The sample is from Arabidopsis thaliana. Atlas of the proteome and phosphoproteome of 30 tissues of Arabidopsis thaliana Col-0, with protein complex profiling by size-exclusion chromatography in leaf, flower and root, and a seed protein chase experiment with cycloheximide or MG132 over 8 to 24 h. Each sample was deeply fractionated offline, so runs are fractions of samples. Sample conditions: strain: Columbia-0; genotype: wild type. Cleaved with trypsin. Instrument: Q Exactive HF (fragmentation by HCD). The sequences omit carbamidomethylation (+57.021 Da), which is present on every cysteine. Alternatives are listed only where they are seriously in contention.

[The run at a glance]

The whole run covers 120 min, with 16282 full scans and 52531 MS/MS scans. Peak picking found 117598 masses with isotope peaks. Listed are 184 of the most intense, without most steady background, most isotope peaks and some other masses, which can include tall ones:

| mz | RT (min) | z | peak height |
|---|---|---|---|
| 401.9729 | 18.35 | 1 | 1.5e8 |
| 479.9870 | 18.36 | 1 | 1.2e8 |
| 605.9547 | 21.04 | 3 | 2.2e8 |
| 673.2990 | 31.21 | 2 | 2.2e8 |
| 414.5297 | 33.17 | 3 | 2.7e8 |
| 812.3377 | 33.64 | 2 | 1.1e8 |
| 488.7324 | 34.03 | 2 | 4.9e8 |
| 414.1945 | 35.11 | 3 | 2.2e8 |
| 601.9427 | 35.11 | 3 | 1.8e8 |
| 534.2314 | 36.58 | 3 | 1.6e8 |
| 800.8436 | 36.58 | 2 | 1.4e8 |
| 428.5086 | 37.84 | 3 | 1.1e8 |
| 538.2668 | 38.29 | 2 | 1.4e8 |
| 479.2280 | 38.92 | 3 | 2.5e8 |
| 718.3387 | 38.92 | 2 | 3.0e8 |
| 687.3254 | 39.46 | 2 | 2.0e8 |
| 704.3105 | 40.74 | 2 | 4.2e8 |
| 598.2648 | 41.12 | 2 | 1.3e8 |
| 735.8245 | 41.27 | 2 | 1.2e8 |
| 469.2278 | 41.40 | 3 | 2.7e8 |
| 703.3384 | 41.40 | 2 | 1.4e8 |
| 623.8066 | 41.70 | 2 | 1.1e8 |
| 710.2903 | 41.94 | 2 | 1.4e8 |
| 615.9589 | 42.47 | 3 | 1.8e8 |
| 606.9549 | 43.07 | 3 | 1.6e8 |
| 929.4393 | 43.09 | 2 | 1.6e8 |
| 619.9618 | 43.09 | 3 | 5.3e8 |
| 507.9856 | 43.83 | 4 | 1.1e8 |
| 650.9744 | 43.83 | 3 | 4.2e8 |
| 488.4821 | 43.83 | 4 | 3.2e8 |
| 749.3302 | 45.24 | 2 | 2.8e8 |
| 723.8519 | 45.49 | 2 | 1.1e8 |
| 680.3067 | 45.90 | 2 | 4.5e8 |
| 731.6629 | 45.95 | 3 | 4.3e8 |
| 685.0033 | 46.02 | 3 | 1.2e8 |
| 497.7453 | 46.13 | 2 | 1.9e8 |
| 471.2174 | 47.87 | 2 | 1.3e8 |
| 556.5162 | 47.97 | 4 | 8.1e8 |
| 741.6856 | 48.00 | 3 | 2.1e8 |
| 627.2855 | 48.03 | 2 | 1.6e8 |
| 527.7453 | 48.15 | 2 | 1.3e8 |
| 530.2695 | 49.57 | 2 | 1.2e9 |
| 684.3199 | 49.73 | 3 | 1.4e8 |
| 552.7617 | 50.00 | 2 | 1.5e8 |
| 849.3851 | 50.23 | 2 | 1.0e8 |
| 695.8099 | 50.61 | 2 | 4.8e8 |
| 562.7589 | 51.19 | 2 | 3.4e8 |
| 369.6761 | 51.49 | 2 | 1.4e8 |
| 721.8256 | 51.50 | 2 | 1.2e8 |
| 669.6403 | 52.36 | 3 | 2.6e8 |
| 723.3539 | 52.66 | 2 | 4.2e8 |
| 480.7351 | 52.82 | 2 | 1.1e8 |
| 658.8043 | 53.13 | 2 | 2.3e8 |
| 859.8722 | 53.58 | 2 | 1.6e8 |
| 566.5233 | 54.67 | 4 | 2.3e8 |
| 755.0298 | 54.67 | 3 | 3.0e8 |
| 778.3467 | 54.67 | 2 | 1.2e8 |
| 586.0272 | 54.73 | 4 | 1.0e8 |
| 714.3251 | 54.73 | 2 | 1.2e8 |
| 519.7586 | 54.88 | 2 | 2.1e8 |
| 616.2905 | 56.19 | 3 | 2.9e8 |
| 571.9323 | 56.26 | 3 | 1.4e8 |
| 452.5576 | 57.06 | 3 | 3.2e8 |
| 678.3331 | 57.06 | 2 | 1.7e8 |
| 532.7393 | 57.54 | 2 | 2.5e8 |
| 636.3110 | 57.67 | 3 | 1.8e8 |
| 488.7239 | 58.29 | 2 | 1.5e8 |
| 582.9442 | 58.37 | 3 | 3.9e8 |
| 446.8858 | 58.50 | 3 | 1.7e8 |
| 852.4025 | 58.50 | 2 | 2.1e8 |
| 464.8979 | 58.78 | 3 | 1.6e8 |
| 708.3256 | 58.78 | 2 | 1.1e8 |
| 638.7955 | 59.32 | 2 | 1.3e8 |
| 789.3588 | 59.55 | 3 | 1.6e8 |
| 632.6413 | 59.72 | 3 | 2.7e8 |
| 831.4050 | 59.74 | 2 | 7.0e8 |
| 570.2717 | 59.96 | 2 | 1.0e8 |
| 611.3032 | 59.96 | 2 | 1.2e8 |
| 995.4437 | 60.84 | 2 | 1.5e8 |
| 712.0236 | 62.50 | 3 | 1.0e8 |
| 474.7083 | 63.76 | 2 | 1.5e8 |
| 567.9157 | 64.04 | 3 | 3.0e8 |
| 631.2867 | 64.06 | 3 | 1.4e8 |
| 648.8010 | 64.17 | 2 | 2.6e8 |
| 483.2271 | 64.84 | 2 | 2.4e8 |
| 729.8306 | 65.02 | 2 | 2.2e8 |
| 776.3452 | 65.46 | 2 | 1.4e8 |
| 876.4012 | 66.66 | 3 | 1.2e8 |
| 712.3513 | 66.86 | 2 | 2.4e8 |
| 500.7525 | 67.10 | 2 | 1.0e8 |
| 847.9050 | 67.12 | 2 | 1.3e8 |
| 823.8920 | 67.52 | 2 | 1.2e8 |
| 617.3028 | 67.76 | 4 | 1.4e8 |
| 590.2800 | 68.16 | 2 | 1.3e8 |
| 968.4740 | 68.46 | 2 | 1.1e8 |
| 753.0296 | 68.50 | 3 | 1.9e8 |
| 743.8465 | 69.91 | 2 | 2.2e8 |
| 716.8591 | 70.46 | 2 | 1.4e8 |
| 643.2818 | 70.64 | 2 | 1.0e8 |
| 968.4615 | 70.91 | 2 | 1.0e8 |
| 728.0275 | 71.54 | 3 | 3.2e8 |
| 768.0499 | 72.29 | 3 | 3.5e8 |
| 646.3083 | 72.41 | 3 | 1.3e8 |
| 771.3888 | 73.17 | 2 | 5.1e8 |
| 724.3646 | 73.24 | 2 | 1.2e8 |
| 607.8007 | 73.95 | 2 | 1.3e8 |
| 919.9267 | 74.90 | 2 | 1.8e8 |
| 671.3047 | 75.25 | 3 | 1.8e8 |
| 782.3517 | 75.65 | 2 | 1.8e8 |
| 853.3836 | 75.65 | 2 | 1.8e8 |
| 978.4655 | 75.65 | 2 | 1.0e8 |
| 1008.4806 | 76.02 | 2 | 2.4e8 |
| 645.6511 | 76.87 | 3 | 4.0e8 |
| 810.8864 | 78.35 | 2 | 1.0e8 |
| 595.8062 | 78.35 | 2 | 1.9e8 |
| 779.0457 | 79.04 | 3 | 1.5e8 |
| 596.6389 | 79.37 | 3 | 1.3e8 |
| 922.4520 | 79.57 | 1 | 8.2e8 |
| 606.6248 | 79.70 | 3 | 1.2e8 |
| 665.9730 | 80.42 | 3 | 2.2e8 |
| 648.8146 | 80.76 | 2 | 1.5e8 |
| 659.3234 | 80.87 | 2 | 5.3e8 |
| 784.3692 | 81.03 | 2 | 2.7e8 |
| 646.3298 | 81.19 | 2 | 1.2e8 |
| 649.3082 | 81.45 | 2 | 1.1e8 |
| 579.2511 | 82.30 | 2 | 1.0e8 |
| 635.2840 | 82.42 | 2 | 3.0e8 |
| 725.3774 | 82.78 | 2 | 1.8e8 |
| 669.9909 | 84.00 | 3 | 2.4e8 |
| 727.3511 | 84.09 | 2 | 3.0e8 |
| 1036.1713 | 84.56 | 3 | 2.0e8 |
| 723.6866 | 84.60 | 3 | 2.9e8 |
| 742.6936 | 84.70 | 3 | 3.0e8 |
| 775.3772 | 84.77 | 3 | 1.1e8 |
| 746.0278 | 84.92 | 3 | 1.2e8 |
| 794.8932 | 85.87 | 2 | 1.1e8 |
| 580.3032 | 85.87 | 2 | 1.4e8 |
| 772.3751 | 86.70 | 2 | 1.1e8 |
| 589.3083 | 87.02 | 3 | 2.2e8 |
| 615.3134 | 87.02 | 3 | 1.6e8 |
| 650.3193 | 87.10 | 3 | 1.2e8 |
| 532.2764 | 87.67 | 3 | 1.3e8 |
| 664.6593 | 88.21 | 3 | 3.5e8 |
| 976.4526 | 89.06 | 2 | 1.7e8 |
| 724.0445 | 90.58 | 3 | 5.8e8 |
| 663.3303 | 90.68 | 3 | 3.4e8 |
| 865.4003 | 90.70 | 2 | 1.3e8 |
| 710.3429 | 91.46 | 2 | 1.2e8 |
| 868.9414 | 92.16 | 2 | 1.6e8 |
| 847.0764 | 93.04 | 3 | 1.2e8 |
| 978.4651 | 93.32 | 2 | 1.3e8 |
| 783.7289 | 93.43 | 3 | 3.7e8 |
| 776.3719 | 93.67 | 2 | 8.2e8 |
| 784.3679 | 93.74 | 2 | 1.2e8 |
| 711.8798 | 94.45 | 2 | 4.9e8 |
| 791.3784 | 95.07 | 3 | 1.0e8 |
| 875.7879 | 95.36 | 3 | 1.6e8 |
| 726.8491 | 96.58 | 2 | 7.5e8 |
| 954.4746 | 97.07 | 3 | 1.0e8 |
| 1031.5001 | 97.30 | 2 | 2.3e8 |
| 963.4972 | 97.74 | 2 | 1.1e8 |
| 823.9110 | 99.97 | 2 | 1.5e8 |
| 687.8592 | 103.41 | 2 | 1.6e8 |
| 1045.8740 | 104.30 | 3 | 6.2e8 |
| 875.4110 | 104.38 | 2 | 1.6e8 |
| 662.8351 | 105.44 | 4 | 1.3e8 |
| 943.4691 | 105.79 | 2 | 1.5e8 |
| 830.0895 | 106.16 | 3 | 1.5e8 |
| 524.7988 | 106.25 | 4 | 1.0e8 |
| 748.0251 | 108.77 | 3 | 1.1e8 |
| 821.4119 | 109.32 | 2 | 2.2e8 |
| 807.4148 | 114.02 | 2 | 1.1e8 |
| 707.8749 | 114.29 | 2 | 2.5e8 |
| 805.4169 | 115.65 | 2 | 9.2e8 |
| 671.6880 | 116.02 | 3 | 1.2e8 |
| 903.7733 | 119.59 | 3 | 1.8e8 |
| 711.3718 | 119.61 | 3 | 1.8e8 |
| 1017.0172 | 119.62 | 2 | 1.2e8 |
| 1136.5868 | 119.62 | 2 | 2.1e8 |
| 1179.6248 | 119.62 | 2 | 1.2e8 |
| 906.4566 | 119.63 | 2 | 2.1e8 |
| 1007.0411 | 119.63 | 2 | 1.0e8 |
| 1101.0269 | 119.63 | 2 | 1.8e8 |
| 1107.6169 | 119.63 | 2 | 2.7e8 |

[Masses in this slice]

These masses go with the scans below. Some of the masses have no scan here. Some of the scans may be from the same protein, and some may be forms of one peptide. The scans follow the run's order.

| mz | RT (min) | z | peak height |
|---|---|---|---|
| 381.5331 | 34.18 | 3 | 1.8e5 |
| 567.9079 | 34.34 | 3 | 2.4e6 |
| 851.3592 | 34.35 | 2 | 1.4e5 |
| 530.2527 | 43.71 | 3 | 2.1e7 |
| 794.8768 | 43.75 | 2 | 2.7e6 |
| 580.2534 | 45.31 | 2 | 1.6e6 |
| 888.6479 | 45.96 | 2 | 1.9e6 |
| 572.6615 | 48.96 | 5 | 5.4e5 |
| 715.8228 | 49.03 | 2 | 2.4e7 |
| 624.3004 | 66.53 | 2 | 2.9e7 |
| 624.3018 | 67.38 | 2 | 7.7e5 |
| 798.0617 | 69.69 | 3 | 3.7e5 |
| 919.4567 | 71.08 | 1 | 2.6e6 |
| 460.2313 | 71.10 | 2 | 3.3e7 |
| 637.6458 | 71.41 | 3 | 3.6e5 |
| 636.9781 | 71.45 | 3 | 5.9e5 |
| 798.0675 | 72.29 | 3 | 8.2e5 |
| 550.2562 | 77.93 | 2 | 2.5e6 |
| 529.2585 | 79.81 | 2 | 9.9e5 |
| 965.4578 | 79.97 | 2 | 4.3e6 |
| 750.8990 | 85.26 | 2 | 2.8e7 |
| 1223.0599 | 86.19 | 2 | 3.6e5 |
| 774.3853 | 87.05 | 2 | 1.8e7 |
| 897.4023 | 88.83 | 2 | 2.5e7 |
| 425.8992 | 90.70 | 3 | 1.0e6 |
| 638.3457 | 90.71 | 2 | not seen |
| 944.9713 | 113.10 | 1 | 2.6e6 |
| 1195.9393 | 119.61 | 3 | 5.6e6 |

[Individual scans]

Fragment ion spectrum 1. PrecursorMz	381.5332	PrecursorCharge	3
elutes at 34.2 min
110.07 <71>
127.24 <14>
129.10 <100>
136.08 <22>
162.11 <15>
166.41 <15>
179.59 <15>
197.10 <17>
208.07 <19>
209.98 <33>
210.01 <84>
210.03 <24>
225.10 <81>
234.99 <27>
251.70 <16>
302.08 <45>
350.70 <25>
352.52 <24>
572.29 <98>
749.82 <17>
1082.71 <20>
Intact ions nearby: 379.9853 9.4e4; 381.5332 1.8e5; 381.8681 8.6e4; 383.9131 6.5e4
Fragment ions:
ion	m/z
y4	572.29
y5²⁺ +K	350.70
y8³⁺ +HFA	352.52
b2 +SH	225.10
a2	197.10
immonium H	110.07
First choice: SHFAKPNWR - 90%
Protein: Respiratory burst oxidase homolog protein D (RBOHD, Q9FIJ0) (or a close relative)

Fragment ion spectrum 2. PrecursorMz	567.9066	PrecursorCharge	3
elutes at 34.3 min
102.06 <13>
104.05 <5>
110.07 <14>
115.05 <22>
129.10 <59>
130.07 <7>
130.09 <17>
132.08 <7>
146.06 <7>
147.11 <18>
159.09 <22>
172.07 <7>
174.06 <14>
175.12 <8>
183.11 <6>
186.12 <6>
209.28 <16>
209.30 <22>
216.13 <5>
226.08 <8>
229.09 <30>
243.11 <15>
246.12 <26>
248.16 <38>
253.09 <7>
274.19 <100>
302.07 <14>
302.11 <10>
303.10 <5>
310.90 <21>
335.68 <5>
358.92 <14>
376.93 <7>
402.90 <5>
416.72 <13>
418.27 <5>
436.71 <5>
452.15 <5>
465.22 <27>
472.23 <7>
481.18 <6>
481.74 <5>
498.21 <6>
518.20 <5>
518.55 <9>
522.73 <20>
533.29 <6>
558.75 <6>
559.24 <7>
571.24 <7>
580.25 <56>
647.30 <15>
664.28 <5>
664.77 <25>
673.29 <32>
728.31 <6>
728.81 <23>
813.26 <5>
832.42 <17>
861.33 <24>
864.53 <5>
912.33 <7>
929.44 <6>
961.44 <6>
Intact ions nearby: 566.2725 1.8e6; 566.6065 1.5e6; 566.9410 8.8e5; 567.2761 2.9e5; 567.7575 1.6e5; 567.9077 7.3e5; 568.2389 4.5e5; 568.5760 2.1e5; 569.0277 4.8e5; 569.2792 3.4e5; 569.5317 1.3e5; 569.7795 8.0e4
Fragment ions:
ion	m/z
y1 +K	147.11
y2 +T	248.16
y4 +AV	418.27
y5 +D	533.29
y6²⁺ +H	335.68
y8²⁺ +SD	436.71
y9 +G	929.44
y9²⁺	465.22
y10²⁺ +D	522.73
y11²⁺ +D	580.25
y12²⁺ +W	673.29
b2 +GG	115.05
b3 +N	229.09
y1-H2O	129.10
y1-NH3	130.09
y11-H2O²⁺	571.24
y12-H2O²⁺	664.28
y12-NH3²⁺	664.77
y13-H2O²⁺	728.31
y13-NH3²⁺	728.81
internal-GN	172.07
internal-NQ	243.11
internal-DH	253.09
internal-WD	302.11
immonium H	110.07
immonium W	159.09
First choice: GGNQWDDGSDHDAVTK - 99%
Protein: PYK10-binding protein 2 (PBP2, O04313)

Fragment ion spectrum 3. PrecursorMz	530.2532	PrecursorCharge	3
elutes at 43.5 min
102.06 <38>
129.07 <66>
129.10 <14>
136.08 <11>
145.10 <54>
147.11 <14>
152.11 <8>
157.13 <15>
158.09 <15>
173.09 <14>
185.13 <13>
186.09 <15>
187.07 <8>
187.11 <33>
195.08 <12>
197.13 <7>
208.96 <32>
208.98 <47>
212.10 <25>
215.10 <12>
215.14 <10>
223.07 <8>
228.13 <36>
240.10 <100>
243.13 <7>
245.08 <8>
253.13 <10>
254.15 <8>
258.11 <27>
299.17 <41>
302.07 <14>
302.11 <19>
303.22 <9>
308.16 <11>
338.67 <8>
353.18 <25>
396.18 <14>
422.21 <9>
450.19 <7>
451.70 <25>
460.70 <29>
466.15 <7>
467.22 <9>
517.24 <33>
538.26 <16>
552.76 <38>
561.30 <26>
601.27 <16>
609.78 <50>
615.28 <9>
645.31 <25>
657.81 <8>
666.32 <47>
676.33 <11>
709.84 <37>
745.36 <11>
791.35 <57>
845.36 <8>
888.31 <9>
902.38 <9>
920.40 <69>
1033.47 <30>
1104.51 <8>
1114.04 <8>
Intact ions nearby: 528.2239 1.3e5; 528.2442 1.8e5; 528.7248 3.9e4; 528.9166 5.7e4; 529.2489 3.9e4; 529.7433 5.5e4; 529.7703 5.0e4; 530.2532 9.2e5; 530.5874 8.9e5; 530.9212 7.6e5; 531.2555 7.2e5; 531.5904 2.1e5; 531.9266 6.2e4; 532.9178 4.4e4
Fragment ions:
ion	m/z
y1 +K	147.11
y2 +R	303.22
y2²⁺	152.11
y4 +EE	561.30
y5 +D	676.33
y5²⁺	338.67
y6 +D	791.35
y6²⁺	396.18
y7 +E	920.40
y7²⁺	460.70
y8 +L	1033.47
y8²⁺	517.24
y9 +A	1104.51
y9²⁺	552.76
y10²⁺ +N	609.78
y11²⁺ +L	666.32
b2 +EQ	258.11
y1-H2O	129.10
y7-H2O	902.38
y7-H2O²⁺	451.70
y10-NH3²⁺	601.27
y11-NH3²⁺	657.81
b2-H2O	240.10
b3-H2O	353.18
b4-H2O	467.22
b5-H2O	538.26
a1	102.06
internal-AL-CO	157.13
internal-NA-CO	158.09
internal-AL	185.13
internal-NA	186.09
internal-LE-CO	215.14
internal-LN	228.13
internal-LE	243.13
internal-ED	245.08
internal-LNA	299.17
First choice: EQLNALEDDEERK - 99%
Protein: Phosphoacetylglucosamine mutase (DRT101, P57750)

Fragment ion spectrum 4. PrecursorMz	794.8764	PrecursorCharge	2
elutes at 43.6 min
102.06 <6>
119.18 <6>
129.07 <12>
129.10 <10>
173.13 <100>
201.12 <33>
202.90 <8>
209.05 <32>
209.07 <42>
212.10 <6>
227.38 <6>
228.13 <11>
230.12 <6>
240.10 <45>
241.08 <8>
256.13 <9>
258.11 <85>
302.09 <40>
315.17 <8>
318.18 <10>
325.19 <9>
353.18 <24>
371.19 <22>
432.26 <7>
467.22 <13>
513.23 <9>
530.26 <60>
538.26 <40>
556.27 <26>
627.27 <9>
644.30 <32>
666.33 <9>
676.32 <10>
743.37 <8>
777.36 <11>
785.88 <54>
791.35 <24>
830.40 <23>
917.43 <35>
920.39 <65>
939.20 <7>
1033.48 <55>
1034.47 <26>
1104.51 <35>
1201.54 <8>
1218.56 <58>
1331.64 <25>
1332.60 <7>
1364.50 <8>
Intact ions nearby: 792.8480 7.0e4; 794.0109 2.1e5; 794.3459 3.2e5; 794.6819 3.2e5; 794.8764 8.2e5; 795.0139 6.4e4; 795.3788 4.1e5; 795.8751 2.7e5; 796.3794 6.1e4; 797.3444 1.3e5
The same neutral mass as scan 3, in a different charge state and at about the same time. Shared peaks include that scan's b2, y5, y6, y7, y8, y9 and y11²⁺.
Fragment ions:
ion	m/z
y3 +ERK	432.26
y5 +DE	676.32
y6 +D	791.35
y7 +E	920.39
y8 +L	1033.48
y9 +A	1104.51
y10 +N	1218.56
y11 +L	1331.64
y11²⁺	666.33
b2 +EQ	258.11
b3 +L	371.19
b5 +NA	556.27
y1-H2O	129.10
y10-NH3	1201.54
b2-H2O	240.10
b2-NH3	241.08
b3-H2O	353.18
b4-H2O	467.22
b5-H2O	538.26
a1	102.06
a2	230.12
prec-H2O²⁺	785.88
internal-LN	228.13
First choice: EQLNALEDDEERK - 99%
Protein: Phosphoacetylglucosamine mutase (DRT101, P57750)
Probable co-eluting peptide: TVNYDSHDETDSVSSVNPDNGK, charge 3, m/z 794.01; its peaks: b2 201.12, b3 315.17, y3 318.18, y5 530.26, y6 644.30, y7 743.37, y8 830.40, y9 917.43

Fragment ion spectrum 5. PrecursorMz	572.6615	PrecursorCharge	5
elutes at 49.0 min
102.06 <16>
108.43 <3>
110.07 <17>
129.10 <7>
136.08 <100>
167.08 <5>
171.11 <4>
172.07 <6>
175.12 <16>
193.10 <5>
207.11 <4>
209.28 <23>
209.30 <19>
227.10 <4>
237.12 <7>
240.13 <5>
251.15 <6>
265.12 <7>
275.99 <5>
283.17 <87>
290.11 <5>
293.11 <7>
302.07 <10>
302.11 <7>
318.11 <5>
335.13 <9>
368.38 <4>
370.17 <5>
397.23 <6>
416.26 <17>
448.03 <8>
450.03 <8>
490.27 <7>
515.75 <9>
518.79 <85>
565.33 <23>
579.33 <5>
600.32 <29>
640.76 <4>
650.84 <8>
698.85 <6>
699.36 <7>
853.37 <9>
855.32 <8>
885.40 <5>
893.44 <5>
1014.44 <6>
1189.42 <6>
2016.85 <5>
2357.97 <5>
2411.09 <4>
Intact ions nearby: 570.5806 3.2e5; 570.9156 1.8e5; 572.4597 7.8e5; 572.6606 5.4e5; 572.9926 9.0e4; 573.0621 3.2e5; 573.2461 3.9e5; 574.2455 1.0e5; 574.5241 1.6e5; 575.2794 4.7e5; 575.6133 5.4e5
Fragment ions:
ion	m/z
y1 +R	175.12
y4 +PHR	565.33
y4²⁺	283.17
y6²⁺ +ID	397.23
y8²⁺ +SV	490.27
y9²⁺ +G	518.79
y10²⁺ +Y	600.32
y11²⁺ +T	650.84
b2 +NG	172.07
b3 +Y	335.13
y12-H2O²⁺	698.85
b3-NH3	318.11
internal-EP	227.10
internal-TY-CO	237.12
internal-TY	265.12
internal-PSAN	370.17
immonium E	102.06
immonium H	110.07
immonium Y	136.08
y12-H2O²⁺+i	699.36
First choice: NGYSDEHQEEPSANTYGSVIDPHRR isolated at M+1 - 85%
Protein: Exocyst complex component SEC5A (SEC5A, Q8S3U9)

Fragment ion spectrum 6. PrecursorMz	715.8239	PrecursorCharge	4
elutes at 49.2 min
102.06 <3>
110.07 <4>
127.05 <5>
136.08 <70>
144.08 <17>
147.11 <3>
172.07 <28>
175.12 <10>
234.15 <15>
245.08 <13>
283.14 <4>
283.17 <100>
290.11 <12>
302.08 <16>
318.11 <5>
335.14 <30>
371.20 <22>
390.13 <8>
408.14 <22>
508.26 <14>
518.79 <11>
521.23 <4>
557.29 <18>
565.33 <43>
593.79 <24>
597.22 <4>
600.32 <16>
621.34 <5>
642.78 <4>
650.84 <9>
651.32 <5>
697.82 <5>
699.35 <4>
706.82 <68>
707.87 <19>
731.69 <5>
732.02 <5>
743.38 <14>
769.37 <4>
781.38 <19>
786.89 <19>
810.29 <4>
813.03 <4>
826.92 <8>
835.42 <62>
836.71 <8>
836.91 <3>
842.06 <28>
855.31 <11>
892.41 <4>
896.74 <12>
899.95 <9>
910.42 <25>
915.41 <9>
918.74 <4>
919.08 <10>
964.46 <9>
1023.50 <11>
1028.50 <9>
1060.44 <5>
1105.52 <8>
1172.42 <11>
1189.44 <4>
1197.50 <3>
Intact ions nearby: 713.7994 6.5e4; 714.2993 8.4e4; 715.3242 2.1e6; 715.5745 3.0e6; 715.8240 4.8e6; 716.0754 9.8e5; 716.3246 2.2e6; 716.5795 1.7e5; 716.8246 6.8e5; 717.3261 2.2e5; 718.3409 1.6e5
Fragment ions:
ion	m/z
y1 +R	175.12
y4 +PHR	565.33
y4²⁺	283.17
y9²⁺	518.79
y10²⁺ +Y	600.32
y11²⁺ +T	650.84
y12²⁺ +N	707.87
y13²⁺ +A	743.38
y15²⁺ +PS	835.42
y15³⁺	557.29
y16²⁺ +E	899.95
y17²⁺ +E	964.46
y18²⁺ +Q	1028.50
y19³⁺ +H	731.69
y21³⁺ +DE	813.03
y22³⁺ +S	842.06
y24³⁺ +GY	915.41
b2 +NG	172.07
b3 +Y	335.14
b10	1189.44
y12-NH3²⁺	699.35
b3-NH3	318.11
b10-NH3	1172.42
a2	144.08
internal-DE	245.08
immonium E	102.06
immonium H	110.07
immonium Y	136.08
First choice: NGYSDEHQEEPSANTYGSVIDPHRR isolated at M+2 - 99%
Protein: Exocyst complex component SEC5A (SEC5A, Q8S3U9)

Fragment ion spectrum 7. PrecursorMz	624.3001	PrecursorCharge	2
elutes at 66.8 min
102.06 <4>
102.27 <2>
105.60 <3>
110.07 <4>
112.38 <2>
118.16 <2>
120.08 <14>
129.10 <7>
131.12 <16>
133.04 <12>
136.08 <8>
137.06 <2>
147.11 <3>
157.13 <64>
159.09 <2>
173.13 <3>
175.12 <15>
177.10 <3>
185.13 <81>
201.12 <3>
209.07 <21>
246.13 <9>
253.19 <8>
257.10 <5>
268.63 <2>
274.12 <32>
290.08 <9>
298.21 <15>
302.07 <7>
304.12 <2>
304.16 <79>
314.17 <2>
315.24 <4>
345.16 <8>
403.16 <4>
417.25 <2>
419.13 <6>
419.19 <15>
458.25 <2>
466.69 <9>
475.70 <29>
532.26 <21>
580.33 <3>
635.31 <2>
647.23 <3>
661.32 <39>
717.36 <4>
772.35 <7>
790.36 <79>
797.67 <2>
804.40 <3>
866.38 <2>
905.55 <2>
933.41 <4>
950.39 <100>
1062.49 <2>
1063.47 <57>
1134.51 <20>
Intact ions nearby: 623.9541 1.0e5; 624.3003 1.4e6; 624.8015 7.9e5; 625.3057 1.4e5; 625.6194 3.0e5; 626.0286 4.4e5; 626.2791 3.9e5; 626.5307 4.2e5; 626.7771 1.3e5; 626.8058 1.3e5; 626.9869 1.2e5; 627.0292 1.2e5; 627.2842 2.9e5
Fragment ions:
ion	m/z
y1 +R	175.12
y2 +E	304.16
y3 +D	419.19
y5 +EL	661.32
y6 +E	790.36
y7 +C	950.39
y7²⁺	475.70
y8 +L	1063.47
y9 +A	1134.51
b2 +LA	185.13
b3 +L	298.21
b4 +C	458.25
y6-H2O	772.35
y7-H2O²⁺	466.69
a2	157.13
internal-LC-CO	246.13
internal-LC	274.12
internal-CE	290.08
internal-ALC	345.16
internal-LCE	403.16
immonium E	102.06
immonium C(cam)	133.04
First choice: LALCEELDER - 99%
Protein: Transmembrane protein (At5g58100, F4KDI6)

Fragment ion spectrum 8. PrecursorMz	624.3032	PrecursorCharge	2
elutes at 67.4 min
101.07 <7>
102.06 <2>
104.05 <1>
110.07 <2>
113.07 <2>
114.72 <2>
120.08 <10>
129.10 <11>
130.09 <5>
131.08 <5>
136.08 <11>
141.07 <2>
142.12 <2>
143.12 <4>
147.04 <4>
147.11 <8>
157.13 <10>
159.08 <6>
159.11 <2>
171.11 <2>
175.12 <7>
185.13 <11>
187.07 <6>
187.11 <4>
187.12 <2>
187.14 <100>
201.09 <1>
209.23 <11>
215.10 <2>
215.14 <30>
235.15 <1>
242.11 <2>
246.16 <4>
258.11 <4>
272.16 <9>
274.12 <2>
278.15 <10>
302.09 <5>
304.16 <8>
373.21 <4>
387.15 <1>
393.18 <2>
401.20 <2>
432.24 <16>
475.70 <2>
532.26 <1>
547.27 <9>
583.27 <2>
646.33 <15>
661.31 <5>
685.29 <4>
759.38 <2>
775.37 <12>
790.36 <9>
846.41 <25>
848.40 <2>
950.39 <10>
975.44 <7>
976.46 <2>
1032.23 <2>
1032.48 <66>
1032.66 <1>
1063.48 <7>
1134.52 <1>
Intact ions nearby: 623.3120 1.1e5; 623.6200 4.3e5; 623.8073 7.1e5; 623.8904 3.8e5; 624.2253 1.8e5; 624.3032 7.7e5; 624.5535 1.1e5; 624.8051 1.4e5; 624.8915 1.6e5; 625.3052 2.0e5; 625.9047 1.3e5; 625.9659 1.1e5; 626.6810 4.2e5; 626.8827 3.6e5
Same precursor as scan 7. Shared peaks include that scan's y1, y2, y5, y6, y7, y7²⁺, y8 and y9.
Fragment ions:
ion	m/z
y1 +R	175.12
y2 +E	304.16
y5 +ELD	661.31
y6 +E	790.36
y7 +C	950.39
y7²⁺	475.70
y8 +L	1063.48
y9 +A	1134.52
b2 +LA	185.13
a2	157.13
immonium E	102.06
First choice: LALCEELDER - 90%
Protein: Transmembrane protein (At5g58100, F4KDI6)
Probable co-eluting peptide: TLGEAEVDWAR, charge 2, m/z 623.81; its peaks: b2 215.14, y2 246.16, b3 272.16, b4 401.20, y3 432.24, y4 547.27, y5 646.33, y6 775.37, y7 846.41, y9 1032.48

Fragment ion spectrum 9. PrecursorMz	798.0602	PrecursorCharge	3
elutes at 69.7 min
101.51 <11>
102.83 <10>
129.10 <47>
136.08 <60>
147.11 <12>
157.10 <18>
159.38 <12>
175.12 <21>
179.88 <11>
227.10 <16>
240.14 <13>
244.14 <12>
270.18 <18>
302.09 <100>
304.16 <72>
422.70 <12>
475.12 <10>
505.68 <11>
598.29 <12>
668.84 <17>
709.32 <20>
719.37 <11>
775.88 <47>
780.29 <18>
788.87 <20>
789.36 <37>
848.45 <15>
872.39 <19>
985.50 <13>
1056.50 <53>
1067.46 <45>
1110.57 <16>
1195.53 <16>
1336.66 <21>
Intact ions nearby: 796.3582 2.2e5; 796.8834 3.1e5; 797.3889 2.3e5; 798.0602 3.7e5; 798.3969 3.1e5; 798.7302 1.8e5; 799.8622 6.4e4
Fragment ions:
ion	m/z
y1 +K	147.11
y8	848.45
y10 +YV	1110.57
y12 +PE	1336.66
y12²⁺	668.84
y18²⁺	985.50
b7	709.32
b8 +Y	872.39
b10 +LA	1056.50
y1-H2O	129.10
internal-GVI	270.18
immonium Y	136.08
First choice: HVEGTQGYLAPEYVEN(+0.98)GVITSK - 80%
Protein: Protein LYK5 (LYK5, O22808), if the peptide is right

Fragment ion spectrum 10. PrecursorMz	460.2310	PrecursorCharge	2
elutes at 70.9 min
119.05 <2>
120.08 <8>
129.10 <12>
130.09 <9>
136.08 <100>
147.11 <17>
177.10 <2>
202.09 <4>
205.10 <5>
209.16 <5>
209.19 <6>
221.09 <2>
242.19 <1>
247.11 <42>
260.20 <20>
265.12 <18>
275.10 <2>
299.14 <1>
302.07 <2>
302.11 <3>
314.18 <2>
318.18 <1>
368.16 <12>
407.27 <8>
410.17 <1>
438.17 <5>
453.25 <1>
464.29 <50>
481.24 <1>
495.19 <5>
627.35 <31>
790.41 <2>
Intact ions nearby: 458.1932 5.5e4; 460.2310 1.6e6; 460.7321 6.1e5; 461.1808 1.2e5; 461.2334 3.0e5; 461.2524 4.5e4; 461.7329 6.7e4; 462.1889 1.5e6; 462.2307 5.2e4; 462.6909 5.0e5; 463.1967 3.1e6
Fragment ions:
ion	m/z
y1 +K	147.11
y2 +L	260.20
y3 +F	407.27
y4 +G	464.29
y5 +Y	627.35
y5²⁺	314.18
y6 +Y	790.41
y1-H2O	129.10
y1-NH3	130.09
y2-H2O	242.19
b2-H2O	275.10
b3-H2O	438.17
b4-H2O	495.19
a2	265.12
internal-GF-CO	177.10
internal-GF	205.10
internal-YG	221.09
internal-GFL	318.18
internal-YGF	368.16
internal-YGFL	481.24
immonium F	120.08
immonium Y	136.08
First choice: EYYGFLK - 99%
Protein: Small ribosomal subunit protein mL104 (rPPR9) (PNM1, Q9FME4)

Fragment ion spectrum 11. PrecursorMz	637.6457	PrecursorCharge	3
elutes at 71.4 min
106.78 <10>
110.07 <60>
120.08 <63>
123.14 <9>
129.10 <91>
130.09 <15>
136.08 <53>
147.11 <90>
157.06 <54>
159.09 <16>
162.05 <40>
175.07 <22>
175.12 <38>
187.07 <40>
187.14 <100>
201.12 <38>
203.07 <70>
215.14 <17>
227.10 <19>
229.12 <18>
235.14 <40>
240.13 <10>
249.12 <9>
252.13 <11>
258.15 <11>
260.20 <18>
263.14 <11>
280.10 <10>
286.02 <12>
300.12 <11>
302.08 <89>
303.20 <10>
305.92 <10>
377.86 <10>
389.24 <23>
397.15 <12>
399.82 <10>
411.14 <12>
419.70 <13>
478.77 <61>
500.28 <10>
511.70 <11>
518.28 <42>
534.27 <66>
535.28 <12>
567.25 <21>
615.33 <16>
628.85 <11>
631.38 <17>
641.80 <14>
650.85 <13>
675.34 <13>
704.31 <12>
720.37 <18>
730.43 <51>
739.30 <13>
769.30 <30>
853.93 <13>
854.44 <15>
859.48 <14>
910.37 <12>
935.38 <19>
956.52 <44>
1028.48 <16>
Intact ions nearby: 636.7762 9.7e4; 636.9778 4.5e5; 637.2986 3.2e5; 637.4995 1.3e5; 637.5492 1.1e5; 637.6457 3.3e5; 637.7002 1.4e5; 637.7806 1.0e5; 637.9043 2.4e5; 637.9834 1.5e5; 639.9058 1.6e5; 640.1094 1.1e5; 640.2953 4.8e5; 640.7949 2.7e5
Fragment ions:
ion	m/z
y1 +K	147.11
y3 +LE	389.24
y4 +E	518.28
y5 +L	631.38
y6 +V	730.43
y7 +E	859.48
y8 +P	956.52
y8²⁺	478.77
y16²⁺	853.93
b2 +SD	203.07
y1-H2O	129.10
y1-NH3	130.09
y2-H2O	258.15
y4-H2O	500.28
b10-H2O	935.38
a2	175.07
immonium H	110.07
First choice: SDSGDHLGPSPEVLELEK isolated at M+2 - 99%
Protein: Histone-lysine N-methyltransferase, H3 lysine-9 specific SUVH5 (SUVH5, O82175)

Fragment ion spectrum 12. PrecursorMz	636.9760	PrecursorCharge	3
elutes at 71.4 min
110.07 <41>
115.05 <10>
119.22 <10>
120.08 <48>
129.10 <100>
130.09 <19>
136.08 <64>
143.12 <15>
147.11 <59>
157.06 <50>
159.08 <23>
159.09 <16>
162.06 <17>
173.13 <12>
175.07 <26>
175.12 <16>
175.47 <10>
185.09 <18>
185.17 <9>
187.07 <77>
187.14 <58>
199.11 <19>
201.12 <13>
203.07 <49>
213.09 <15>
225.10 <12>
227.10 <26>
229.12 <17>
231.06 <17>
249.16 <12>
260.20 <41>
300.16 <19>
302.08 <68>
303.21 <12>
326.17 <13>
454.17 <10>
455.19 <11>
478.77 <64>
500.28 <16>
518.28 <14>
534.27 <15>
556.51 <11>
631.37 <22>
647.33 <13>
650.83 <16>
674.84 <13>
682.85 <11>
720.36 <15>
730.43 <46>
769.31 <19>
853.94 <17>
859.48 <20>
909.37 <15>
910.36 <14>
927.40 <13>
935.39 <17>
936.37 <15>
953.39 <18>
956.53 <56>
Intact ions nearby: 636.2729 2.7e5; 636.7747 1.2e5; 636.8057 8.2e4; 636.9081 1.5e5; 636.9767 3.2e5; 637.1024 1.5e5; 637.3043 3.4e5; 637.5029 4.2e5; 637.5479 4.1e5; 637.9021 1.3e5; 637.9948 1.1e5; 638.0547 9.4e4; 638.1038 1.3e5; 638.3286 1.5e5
Fragment ions:
ion	m/z
y1 +K	147.11
y4 +ELE	518.28
y5 +L	631.37
y6 +V	730.43
y7 +E	859.48
y8 +P	956.53
y8²⁺	478.77
y16²⁺	853.94
b2 +SD	203.07
b8	769.31
b10 +PS	953.39
y1-H2O	129.10
y1-NH3	130.09
y4-H2O	500.28
b10-H2O	935.39
a2	175.07
internal-PEV	326.17
immonium H	110.07
First choice: SDSGDHLGPSPEVLELEK - 90%
Protein: Histone-lysine N-methyltransferase, H3 lysine-9 specific SUVH5 (SUVH5, O82175)

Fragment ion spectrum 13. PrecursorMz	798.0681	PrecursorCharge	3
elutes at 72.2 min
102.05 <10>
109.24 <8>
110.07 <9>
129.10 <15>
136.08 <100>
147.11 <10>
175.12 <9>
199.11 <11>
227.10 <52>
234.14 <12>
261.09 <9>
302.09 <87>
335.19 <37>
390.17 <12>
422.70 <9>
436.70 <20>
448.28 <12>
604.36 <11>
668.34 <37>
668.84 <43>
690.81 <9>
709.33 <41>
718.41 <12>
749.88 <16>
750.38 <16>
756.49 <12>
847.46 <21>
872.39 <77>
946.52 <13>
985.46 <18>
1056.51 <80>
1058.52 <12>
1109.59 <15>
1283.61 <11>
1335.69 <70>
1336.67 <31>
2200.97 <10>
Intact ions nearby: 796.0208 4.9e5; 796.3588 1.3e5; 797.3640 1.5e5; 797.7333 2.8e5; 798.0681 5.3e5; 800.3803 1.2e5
Fragment ions:
ion	m/z
y1 +K	147.11
y2 +S	234.14
y3 +T	335.19
y4 +I	448.28
y6 +GV	604.36
y7 +N	718.41
y8 +E	847.46
y9 +V	946.52
y10 +Y	1109.59
y12 +PE	1335.69
y12²⁺	668.34
b7	709.33
b8 +Y	872.39
b8²⁺	436.70
b9 +L	985.46
b10 +A	1056.51
y1-H2O	129.10
internal-PE-CO	199.11
internal-PE	227.10
internal-PEY	390.17
immonium E	102.05
immonium H	110.07
immonium Y	136.08
y12²⁺+i	668.84
First choice: HVEGTQGYLAPEYVENGVITSK isolated at M+1 - 99%
Protein: Protein LYK5 (LYK5, O22808)

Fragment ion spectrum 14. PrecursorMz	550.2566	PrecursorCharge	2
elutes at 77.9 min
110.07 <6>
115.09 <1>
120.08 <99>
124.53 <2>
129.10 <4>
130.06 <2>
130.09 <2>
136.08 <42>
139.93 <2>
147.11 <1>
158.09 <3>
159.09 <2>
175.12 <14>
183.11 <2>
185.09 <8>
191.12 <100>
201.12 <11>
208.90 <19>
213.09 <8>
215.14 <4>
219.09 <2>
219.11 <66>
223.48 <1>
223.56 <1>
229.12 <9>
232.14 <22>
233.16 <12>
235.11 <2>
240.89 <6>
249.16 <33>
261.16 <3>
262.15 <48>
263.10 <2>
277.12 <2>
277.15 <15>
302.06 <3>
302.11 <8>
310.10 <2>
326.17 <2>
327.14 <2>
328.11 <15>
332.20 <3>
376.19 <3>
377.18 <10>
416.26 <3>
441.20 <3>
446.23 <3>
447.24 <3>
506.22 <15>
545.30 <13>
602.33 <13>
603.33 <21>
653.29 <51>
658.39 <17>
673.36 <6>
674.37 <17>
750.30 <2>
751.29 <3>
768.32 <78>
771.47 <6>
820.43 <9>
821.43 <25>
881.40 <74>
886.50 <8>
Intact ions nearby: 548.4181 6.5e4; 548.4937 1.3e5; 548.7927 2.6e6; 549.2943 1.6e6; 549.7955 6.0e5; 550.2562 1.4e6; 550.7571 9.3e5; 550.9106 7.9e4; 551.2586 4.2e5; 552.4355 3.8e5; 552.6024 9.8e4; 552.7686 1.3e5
Fragment ions:
ion	m/z
y1 +R	175.12
y2 +S	262.15
y3 +D	377.18
y4 +E	506.22
y5 +F	653.29
y5²⁺	327.14
y6 +D	768.32
y7 +L	881.40
y7²⁺	441.20
b2 +AF	219.11
b3 +L	332.20
y1-NH3	158.09
y6-H2O	750.30
y6-NH3	751.29
a2	191.12
internal-LD-CO	201.12
internal-LD	229.12
internal-FL-CO	233.16
internal-DF-CO	235.11
internal-FL	261.16
internal-DF	263.10
internal-FLD	376.19
immonium F	120.08
First choice: AFLDFEDSR - 99%
Protein: Serine/arginine-rich splicing factor RSZ22A (RSZ22A, Q9SJA6)

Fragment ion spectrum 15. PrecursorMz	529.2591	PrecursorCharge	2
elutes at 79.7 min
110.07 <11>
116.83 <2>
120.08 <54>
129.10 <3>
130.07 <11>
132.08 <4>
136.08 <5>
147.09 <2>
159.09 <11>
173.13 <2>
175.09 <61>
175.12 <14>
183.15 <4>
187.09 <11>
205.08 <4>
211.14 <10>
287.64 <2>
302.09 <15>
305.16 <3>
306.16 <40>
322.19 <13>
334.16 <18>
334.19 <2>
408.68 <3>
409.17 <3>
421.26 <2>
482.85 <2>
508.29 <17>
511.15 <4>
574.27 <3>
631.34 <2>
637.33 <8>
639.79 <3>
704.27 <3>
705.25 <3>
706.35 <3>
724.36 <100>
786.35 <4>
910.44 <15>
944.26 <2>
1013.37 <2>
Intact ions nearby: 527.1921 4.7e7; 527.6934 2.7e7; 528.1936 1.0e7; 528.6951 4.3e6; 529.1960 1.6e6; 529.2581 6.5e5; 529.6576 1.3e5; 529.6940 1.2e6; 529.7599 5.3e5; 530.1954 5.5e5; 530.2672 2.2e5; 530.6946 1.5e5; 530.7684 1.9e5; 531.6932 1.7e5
Fragment ions:
ion	m/z
y1 +R	175.12
y2 +F	322.19
y3 +V	421.26
y4 +S	508.29
y5 +E	637.33
y6 +S	724.36
y7 +W	910.44
b2 +FW	334.16
y2-NH3	305.16
y6-H2O	706.35
a2	306.16
immonium F	120.08
immonium W	159.09
First choice: FWSESVFR - 99%
Protein: Transmembrane protein (At5g58100, F4KDI6)

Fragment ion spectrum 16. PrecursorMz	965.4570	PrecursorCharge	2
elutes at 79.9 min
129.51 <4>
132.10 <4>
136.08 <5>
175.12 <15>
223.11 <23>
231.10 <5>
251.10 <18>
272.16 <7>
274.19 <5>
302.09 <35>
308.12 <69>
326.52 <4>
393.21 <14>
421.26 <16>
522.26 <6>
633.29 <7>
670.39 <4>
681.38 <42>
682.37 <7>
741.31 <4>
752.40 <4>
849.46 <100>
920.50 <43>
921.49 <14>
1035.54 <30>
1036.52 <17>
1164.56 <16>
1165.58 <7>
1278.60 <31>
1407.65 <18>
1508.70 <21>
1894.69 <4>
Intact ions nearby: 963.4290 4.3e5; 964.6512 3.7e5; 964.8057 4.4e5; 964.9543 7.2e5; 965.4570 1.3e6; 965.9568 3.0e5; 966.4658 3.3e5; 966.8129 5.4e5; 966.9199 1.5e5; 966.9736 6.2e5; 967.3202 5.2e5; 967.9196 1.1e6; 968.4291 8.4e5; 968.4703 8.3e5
Fragment ions:
ion	m/z
y1 +R	175.12
y2 +V	274.19
y3 +F	421.26
y5 +PY	681.38
y6 +A	752.40
y7 +P	849.46
y8 +A	920.50
y9 +D	1035.54
y10 +E	1164.56
y11 +N	1278.60
y12 +E	1407.65
y13 +T	1508.70
b2 +SY	251.10
b3 +G	308.12
b5 +LT	522.26
b6-H2O	633.29
a2	223.11
internal-TE	231.10
internal-GLT	272.16
immonium Y	136.08
First choice: SYGLTENEDAPAPYFVR isolated at M+1 - 99%
Protein: Uncharacterized protein T4M14.9 (T4M14.9, Q94HW0)

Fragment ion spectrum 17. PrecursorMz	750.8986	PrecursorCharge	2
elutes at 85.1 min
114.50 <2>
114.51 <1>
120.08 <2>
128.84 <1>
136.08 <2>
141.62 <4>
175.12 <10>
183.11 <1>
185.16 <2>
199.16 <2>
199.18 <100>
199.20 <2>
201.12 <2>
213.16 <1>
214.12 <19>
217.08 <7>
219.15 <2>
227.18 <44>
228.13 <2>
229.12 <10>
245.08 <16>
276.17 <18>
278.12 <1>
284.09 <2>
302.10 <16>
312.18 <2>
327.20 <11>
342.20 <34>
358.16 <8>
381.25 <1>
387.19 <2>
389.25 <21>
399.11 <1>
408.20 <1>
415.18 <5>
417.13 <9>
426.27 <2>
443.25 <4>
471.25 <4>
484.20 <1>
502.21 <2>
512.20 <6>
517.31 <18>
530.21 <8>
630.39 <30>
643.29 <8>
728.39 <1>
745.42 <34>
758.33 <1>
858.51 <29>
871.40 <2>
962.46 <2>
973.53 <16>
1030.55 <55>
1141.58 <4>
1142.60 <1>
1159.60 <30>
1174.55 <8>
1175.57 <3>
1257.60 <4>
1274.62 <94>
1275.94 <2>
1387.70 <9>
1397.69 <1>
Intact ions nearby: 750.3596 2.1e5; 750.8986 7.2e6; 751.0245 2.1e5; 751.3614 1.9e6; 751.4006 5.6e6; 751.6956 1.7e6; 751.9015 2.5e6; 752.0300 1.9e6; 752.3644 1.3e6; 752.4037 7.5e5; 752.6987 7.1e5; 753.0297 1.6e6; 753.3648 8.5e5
Fragment ions:
ion	m/z
y1 +R	175.12
y2 +T	276.17
y3 +L	389.25
y4 +Q	517.31
y5 +L	630.39
y6 +D	745.42
y7 +L	858.51
y8 +D	973.53
y9 +G	1030.55
y10 +E	1159.60
y11 +D	1274.62
y12 +L	1387.70
b2 +IL	227.18
b3 +D	342.20
b4 +E	471.25
b6 +GD	643.29
b8 +LD	871.40
y10-H2O	1141.58
y11-NH3	1257.60
a2	199.18
a4	443.25
internal-LD-CO	201.12
internal-DE-CO	217.08
internal-LD	229.12
internal-DE	245.08
internal-DEG-H2O	284.09
internal-DEG	302.10
internal-LDE	358.16
internal-LDEG	415.18
internal-DEGD	417.13
First choice: ILDEGDLDLQLTR - 99%
Protein: Protein LYK5 (LYK5, O22808)
Probable co-eluting peptide: VNIVINYDM(+15.99)PDSADTYLHR, charge 3, m/z 751.36; its peaks: b2 214.12, y2 312.18, b3 327.20, b4 426.27, y8 962.46, y10 1174.55

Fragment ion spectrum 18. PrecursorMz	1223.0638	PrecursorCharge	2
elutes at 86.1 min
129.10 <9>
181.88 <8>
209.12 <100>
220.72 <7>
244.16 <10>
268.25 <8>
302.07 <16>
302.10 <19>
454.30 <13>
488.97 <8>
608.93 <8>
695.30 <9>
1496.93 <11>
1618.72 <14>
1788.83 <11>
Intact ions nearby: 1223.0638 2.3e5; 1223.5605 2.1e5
Fragment ions:
ion	m/z
y2 +PK	244.16
y4 +PL	454.30
y16	1618.72
y18 +AV	1788.83
y1-H2O	129.10
First choice: GSYSYVAVGSSGDDLDAM(+15.99)AEPLPK - 60%
Protein: Probable polyamine oxidase 5 (PAO5, Q9SU79), if the peptide is right

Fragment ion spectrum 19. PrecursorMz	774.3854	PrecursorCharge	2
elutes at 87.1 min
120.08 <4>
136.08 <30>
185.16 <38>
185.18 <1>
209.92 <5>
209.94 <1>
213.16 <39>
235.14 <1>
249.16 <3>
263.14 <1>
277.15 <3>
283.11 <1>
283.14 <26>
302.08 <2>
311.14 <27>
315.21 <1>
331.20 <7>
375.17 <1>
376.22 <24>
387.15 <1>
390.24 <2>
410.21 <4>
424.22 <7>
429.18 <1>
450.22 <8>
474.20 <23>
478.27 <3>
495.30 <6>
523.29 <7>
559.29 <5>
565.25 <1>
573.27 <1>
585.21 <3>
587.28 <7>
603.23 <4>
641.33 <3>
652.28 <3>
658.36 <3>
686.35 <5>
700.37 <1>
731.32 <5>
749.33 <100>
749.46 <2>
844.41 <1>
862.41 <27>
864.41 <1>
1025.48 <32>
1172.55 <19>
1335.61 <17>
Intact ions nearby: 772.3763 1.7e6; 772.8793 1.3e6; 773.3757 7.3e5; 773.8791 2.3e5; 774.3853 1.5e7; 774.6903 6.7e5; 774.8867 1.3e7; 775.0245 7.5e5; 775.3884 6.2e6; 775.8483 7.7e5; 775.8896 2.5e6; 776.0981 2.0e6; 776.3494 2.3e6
Fragment ions:
ion	m/z
y4	450.22
y5 +D	565.25
y6 +S	652.28
y7 +P	749.33
y7²⁺	375.17
y8 +I	862.41
y9 +Y	1025.48
y10 +F	1172.55
y11 +Y	1335.61
b2 +LV	213.16
b3 +Y	376.22
b4 +F	523.29
b5 +Y	686.35
y7-H2O	731.32
y8-H2O	844.41
a2	185.16
a4	495.30
a5	658.36
internal-VY-CO	235.14
internal-YI-CO	249.16
internal-VY	263.14
internal-YI	277.15
internal-YF-CO	283.14
internal-YF	311.14
internal-PSDS	387.15
internal-VYF	410.21
internal-FYI	424.22
internal-YFY	474.20
internal-VYFY	573.27
internal-YFYI	587.28
internal-PSDSSE	603.23
immonium F	120.08
immonium Y	136.08
First choice: LVYFYIPSDSSEK - 99%
Protein: Phosphoacetylglucosamine mutase (DRT101, P57750)

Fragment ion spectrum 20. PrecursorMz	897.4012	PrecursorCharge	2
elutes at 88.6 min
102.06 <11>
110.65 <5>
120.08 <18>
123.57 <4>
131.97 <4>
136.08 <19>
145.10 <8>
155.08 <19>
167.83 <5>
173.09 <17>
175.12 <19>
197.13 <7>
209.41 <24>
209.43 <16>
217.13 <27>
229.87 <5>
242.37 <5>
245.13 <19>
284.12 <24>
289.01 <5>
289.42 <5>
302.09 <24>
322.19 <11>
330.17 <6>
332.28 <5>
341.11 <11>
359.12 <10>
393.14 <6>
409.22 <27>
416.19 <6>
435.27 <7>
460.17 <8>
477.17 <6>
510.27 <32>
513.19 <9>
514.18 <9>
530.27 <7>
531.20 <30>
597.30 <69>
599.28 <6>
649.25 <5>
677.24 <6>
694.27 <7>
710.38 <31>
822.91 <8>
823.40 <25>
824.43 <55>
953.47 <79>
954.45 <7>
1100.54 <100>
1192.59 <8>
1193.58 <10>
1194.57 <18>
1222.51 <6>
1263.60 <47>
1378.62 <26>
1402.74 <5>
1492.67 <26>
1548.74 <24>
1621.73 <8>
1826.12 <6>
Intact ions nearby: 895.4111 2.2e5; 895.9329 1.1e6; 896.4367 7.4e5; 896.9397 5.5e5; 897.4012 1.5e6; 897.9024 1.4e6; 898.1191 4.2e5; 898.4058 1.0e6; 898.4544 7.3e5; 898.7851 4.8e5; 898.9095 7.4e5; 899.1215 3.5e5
Fragment ions:
ion	m/z
y1 +R	175.12
y2 +F	322.19
y3 +S	409.22
y4 +T	510.27
y5 +S	597.30
y6 +L	710.38
y7 +N	824.43
y8 +E	953.47
y9 +F	1100.54
y10 +Y	1263.60
y11 +D	1378.62
y12 +N	1492.67
b2 +AT	173.09
b5 +END	531.20
b6 +Y	694.27
b2-H2O	155.08
b3-H2O	284.12
b5-H2O	513.19
b5-NH3	514.18
b6-NH3	677.24
a2	145.10
internal-END-H2O	341.11
internal-END	359.12
internal-NDY	393.14
internal-TEND	460.17
immonium E	102.06
immonium F	120.08
immonium Y	136.08
First choice: ATENDYFENLSTSFR - 99%
Protein: Phosphoacetylglucosamine mutase (DRT101, P57750)

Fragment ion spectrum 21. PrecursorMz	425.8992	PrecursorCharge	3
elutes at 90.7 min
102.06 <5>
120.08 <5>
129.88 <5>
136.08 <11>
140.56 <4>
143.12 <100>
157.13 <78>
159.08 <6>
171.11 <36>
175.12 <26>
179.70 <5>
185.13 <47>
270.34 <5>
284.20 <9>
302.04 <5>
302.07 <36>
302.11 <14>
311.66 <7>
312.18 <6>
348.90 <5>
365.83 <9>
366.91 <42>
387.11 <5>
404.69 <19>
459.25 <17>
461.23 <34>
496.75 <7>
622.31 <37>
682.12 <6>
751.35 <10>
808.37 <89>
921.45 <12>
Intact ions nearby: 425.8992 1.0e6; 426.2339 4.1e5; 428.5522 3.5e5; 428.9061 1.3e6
Fragment ions:
ion	m/z
y1 +R	175.12
y2 +H	312.18
y3 +F	459.25
y4 +Y	622.31
y4²⁺	311.66
y5 +E	751.35
y6 +G	808.37
y6²⁺	404.69
y7 +L	921.45
y7²⁺	461.23
y8²⁺ +A	496.75
b2 +GL	171.11
b3 +L	284.20
a2	143.12
internal-LA-CO	157.13
internal-LA	185.13
immonium E	102.06
immonium F	120.08
immonium Y	136.08
First choice: GLLALGEYFHR - 99%
Protein: Transcription factor TGA3 (TGA3, Q39234)

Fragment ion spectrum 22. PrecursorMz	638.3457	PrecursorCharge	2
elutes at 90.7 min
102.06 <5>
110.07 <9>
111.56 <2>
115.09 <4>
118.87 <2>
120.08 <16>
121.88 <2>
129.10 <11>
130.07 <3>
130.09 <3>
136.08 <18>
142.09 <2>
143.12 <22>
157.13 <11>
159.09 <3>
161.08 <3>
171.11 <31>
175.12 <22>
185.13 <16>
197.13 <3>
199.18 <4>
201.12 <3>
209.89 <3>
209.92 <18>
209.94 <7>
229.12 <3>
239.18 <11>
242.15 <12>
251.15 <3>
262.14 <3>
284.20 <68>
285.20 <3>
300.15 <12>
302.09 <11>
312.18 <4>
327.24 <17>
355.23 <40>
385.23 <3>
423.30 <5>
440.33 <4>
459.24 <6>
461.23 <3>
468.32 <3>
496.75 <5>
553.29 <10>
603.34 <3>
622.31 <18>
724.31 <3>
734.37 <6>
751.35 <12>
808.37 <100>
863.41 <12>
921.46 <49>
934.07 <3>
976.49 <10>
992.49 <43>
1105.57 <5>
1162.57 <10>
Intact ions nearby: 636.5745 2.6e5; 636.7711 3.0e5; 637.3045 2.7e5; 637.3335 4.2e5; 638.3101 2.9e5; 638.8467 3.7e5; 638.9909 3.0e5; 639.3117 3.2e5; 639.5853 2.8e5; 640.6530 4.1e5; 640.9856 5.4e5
The same neutral mass as scan 21, at another charge and at about the same time. Shared peaks include scan 21's y2, y3, y4, y5, y6, y7, y7²⁺ and y8²⁺.
Fragment ions:
ion	m/z
y1 +R	175.12
y2 +H	312.18
y3 +F	459.24
y4 +Y	622.31
y5 +E	751.35
y6 +G	808.37
y7 +L	921.46
y7²⁺	461.23
y8 +A	992.49
y8²⁺	496.75
y9 +L	1105.57
y9²⁺	553.29
b2 +GL	171.11
b3 +L	284.20
b4 +A	355.23
b5 +L	468.32
a2	143.12
a4	327.24
a5	440.33
internal-LA-CO	157.13
internal-LA	185.13
internal-ALG	242.15
immonium E	102.06
immonium H	110.07
immonium F	120.08
immonium Y	136.08
First choice: GLLALGEYFHR - 99%
Protein: Transcription factor TGA3 (TGA3, Q39234)
Probable co-eluting peptide: LGELEMDLLDK, charge 2, m/z 638.33; its peaks: y2 262.14, b3 300.15, y5 603.34, y6 734.37, y7 863.41, y10 1162.57

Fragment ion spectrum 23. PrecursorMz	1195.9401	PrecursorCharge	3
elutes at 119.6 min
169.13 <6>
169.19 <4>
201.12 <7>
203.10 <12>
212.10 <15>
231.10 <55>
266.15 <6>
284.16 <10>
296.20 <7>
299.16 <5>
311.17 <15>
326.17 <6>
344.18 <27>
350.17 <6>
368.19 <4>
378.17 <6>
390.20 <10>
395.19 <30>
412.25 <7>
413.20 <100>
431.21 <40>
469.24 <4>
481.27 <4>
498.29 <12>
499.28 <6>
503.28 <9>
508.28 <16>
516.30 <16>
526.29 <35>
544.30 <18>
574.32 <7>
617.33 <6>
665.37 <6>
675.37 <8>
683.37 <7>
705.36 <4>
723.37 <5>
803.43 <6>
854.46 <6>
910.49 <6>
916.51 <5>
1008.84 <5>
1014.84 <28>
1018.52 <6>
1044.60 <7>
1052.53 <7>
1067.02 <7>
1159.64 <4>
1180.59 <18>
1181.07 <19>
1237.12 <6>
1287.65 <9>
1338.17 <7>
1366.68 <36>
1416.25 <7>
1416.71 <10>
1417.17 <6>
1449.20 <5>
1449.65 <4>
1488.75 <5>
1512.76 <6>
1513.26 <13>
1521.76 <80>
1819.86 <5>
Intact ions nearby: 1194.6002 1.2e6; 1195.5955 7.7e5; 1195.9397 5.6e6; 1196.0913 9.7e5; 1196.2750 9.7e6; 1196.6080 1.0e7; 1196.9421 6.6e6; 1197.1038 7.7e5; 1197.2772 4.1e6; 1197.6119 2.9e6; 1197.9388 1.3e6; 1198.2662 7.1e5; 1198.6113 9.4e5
Fragment ions:
ion	m/z
y3 +QDK	390.20
y4 +I	503.28
y5 +A	574.32
y6 +T	675.37
y7 +Q	803.43
y8 +L	916.51
y9 +K	1044.60
y10 +D	1159.64
y13 +EAE	1488.75
y16 +SED	1819.86
y19²⁺ +AEI	1067.02
y22²⁺ +GAV	1180.59
y23²⁺ +I	1237.12
y24²⁺ +T	1287.65
y25²⁺ +T	1338.17
y26²⁺ +G	1366.68
y29²⁺ +PNV	1521.76
b2 +TE	231.10
b3 +L	344.18
b4 +S	431.21
b5 +L	544.30
b8 +PNV	854.46
y29-H2O²⁺	1512.76
y29-NH3²⁺	1513.26
b3-H2O	326.17
b4-H2O	413.20
b5-H2O	526.29
a2	203.10
a5	516.30
internal-LS	201.12
internal-PN	212.10
internal-PNV	311.17
internal-PNVGT	469.24
First choice: TELSLPNVGTTIGAVAEISEDEAEDKLQTAIQDK - 99%
Protein: Transmembrane protein (At5g58100, F4KDI6)

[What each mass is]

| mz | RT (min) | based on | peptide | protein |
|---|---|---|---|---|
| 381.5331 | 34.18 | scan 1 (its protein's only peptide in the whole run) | SHFAKPNWR | RBOHD (or a close relative) (rests on one peptide) |
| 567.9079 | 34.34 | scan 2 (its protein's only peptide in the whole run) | GGNQWDDGSDHDAVTK | PBP2 (rests on one peptide) |
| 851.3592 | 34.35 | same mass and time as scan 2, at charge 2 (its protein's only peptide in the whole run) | GGNQWDDGSDHDAVTK | PBP2 (rests on one peptide) |
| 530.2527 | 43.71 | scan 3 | EQLNALEDDEERK | DRT101 |
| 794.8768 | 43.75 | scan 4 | EQLNALEDDEERK | DRT101 |
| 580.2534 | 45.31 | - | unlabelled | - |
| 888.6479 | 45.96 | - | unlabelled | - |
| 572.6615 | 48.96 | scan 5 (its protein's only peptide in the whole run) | NGYSDEHQEEPSANTYGSVIDPHRR isolated at M+1 | SEC5A (rests on one peptide) |
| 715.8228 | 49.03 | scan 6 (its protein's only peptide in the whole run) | NGYSDEHQEEPSANTYGSVIDPHRR isolated at M+2 | SEC5A (rests on one peptide) |
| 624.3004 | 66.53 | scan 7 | LALCEELDER | Transmembrane protein (F4KDI6) |
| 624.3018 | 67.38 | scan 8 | LALCEELDER | Transmembrane protein (F4KDI6) |
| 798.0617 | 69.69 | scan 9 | HVEGTQGYLAPEYVEN(+0.98)GVITSK (uncertain) | LYK5, if the peptide is right |
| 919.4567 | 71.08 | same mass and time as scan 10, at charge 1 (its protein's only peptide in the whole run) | EYYGFLK | PNM1 (rests on one peptide) |
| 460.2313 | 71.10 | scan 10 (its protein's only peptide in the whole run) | EYYGFLK | PNM1 (rests on one peptide) |
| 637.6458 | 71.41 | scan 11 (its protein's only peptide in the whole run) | SDSGDHLGPSPEVLELEK isolated at M+2 | SUVH5 (rests on one peptide) |
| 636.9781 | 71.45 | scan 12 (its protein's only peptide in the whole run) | SDSGDHLGPSPEVLELEK | SUVH5 (rests on one peptide) |
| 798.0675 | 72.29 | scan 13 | HVEGTQGYLAPEYVENGVITSK isolated at M+1 | LYK5 |
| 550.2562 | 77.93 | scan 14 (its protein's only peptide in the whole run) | AFLDFEDSR | RSZ22A (rests on one peptide) |
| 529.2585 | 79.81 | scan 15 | FWSESVFR | Transmembrane protein (F4KDI6) |
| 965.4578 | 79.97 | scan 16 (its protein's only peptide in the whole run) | SYGLTENEDAPAPYFVR isolated at M+1 | T4M14.9 (rests on one peptide) |
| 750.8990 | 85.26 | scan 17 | ILDEGDLDLQLTR | LYK5 |
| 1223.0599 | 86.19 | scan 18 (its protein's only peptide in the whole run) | GSYSYVAVGSSGDDLDAM(+15.99)AEPLPK (uncertain) | PAO5, if the peptide is right (rests on one peptide) |
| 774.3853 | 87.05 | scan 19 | LVYFYIPSDSSEK | DRT101 |
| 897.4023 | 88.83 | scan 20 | ATENDYFENLSTSFR | DRT101 |
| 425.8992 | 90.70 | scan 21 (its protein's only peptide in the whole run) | GLLALGEYFHR | TGA3 (rests on one peptide) |
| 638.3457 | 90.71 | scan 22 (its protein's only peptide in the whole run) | GLLALGEYFHR | TGA3 (rests on one peptide) |
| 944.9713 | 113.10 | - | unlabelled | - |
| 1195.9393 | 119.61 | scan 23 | TELSLPNVGTTIGAVAEISEDEAEDKLQTAIQDK | Transmembrane protein (F4KDI6) |

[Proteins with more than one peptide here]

- Scans 3, 4, 19 and 20: 3 peptides of Phosphoacetylglucosamine mutase (DRT101, P57750). These scans cover residues 184-198, 292-304 and 323-335 of its 556 residues.
- Scans 7, 8, 15 and 23: 3 peptides of Transmembrane protein (At5g58100, F4KDI6). These scans cover residues 56-63, 415-448 and 485-494 of its 945 residues.
- Scans 13 and 17: 2 peptides of Protein LYK5 (LYK5, O22808). These scans cover residues 509-543 of its 664 residues. Scan 9 may belong here too.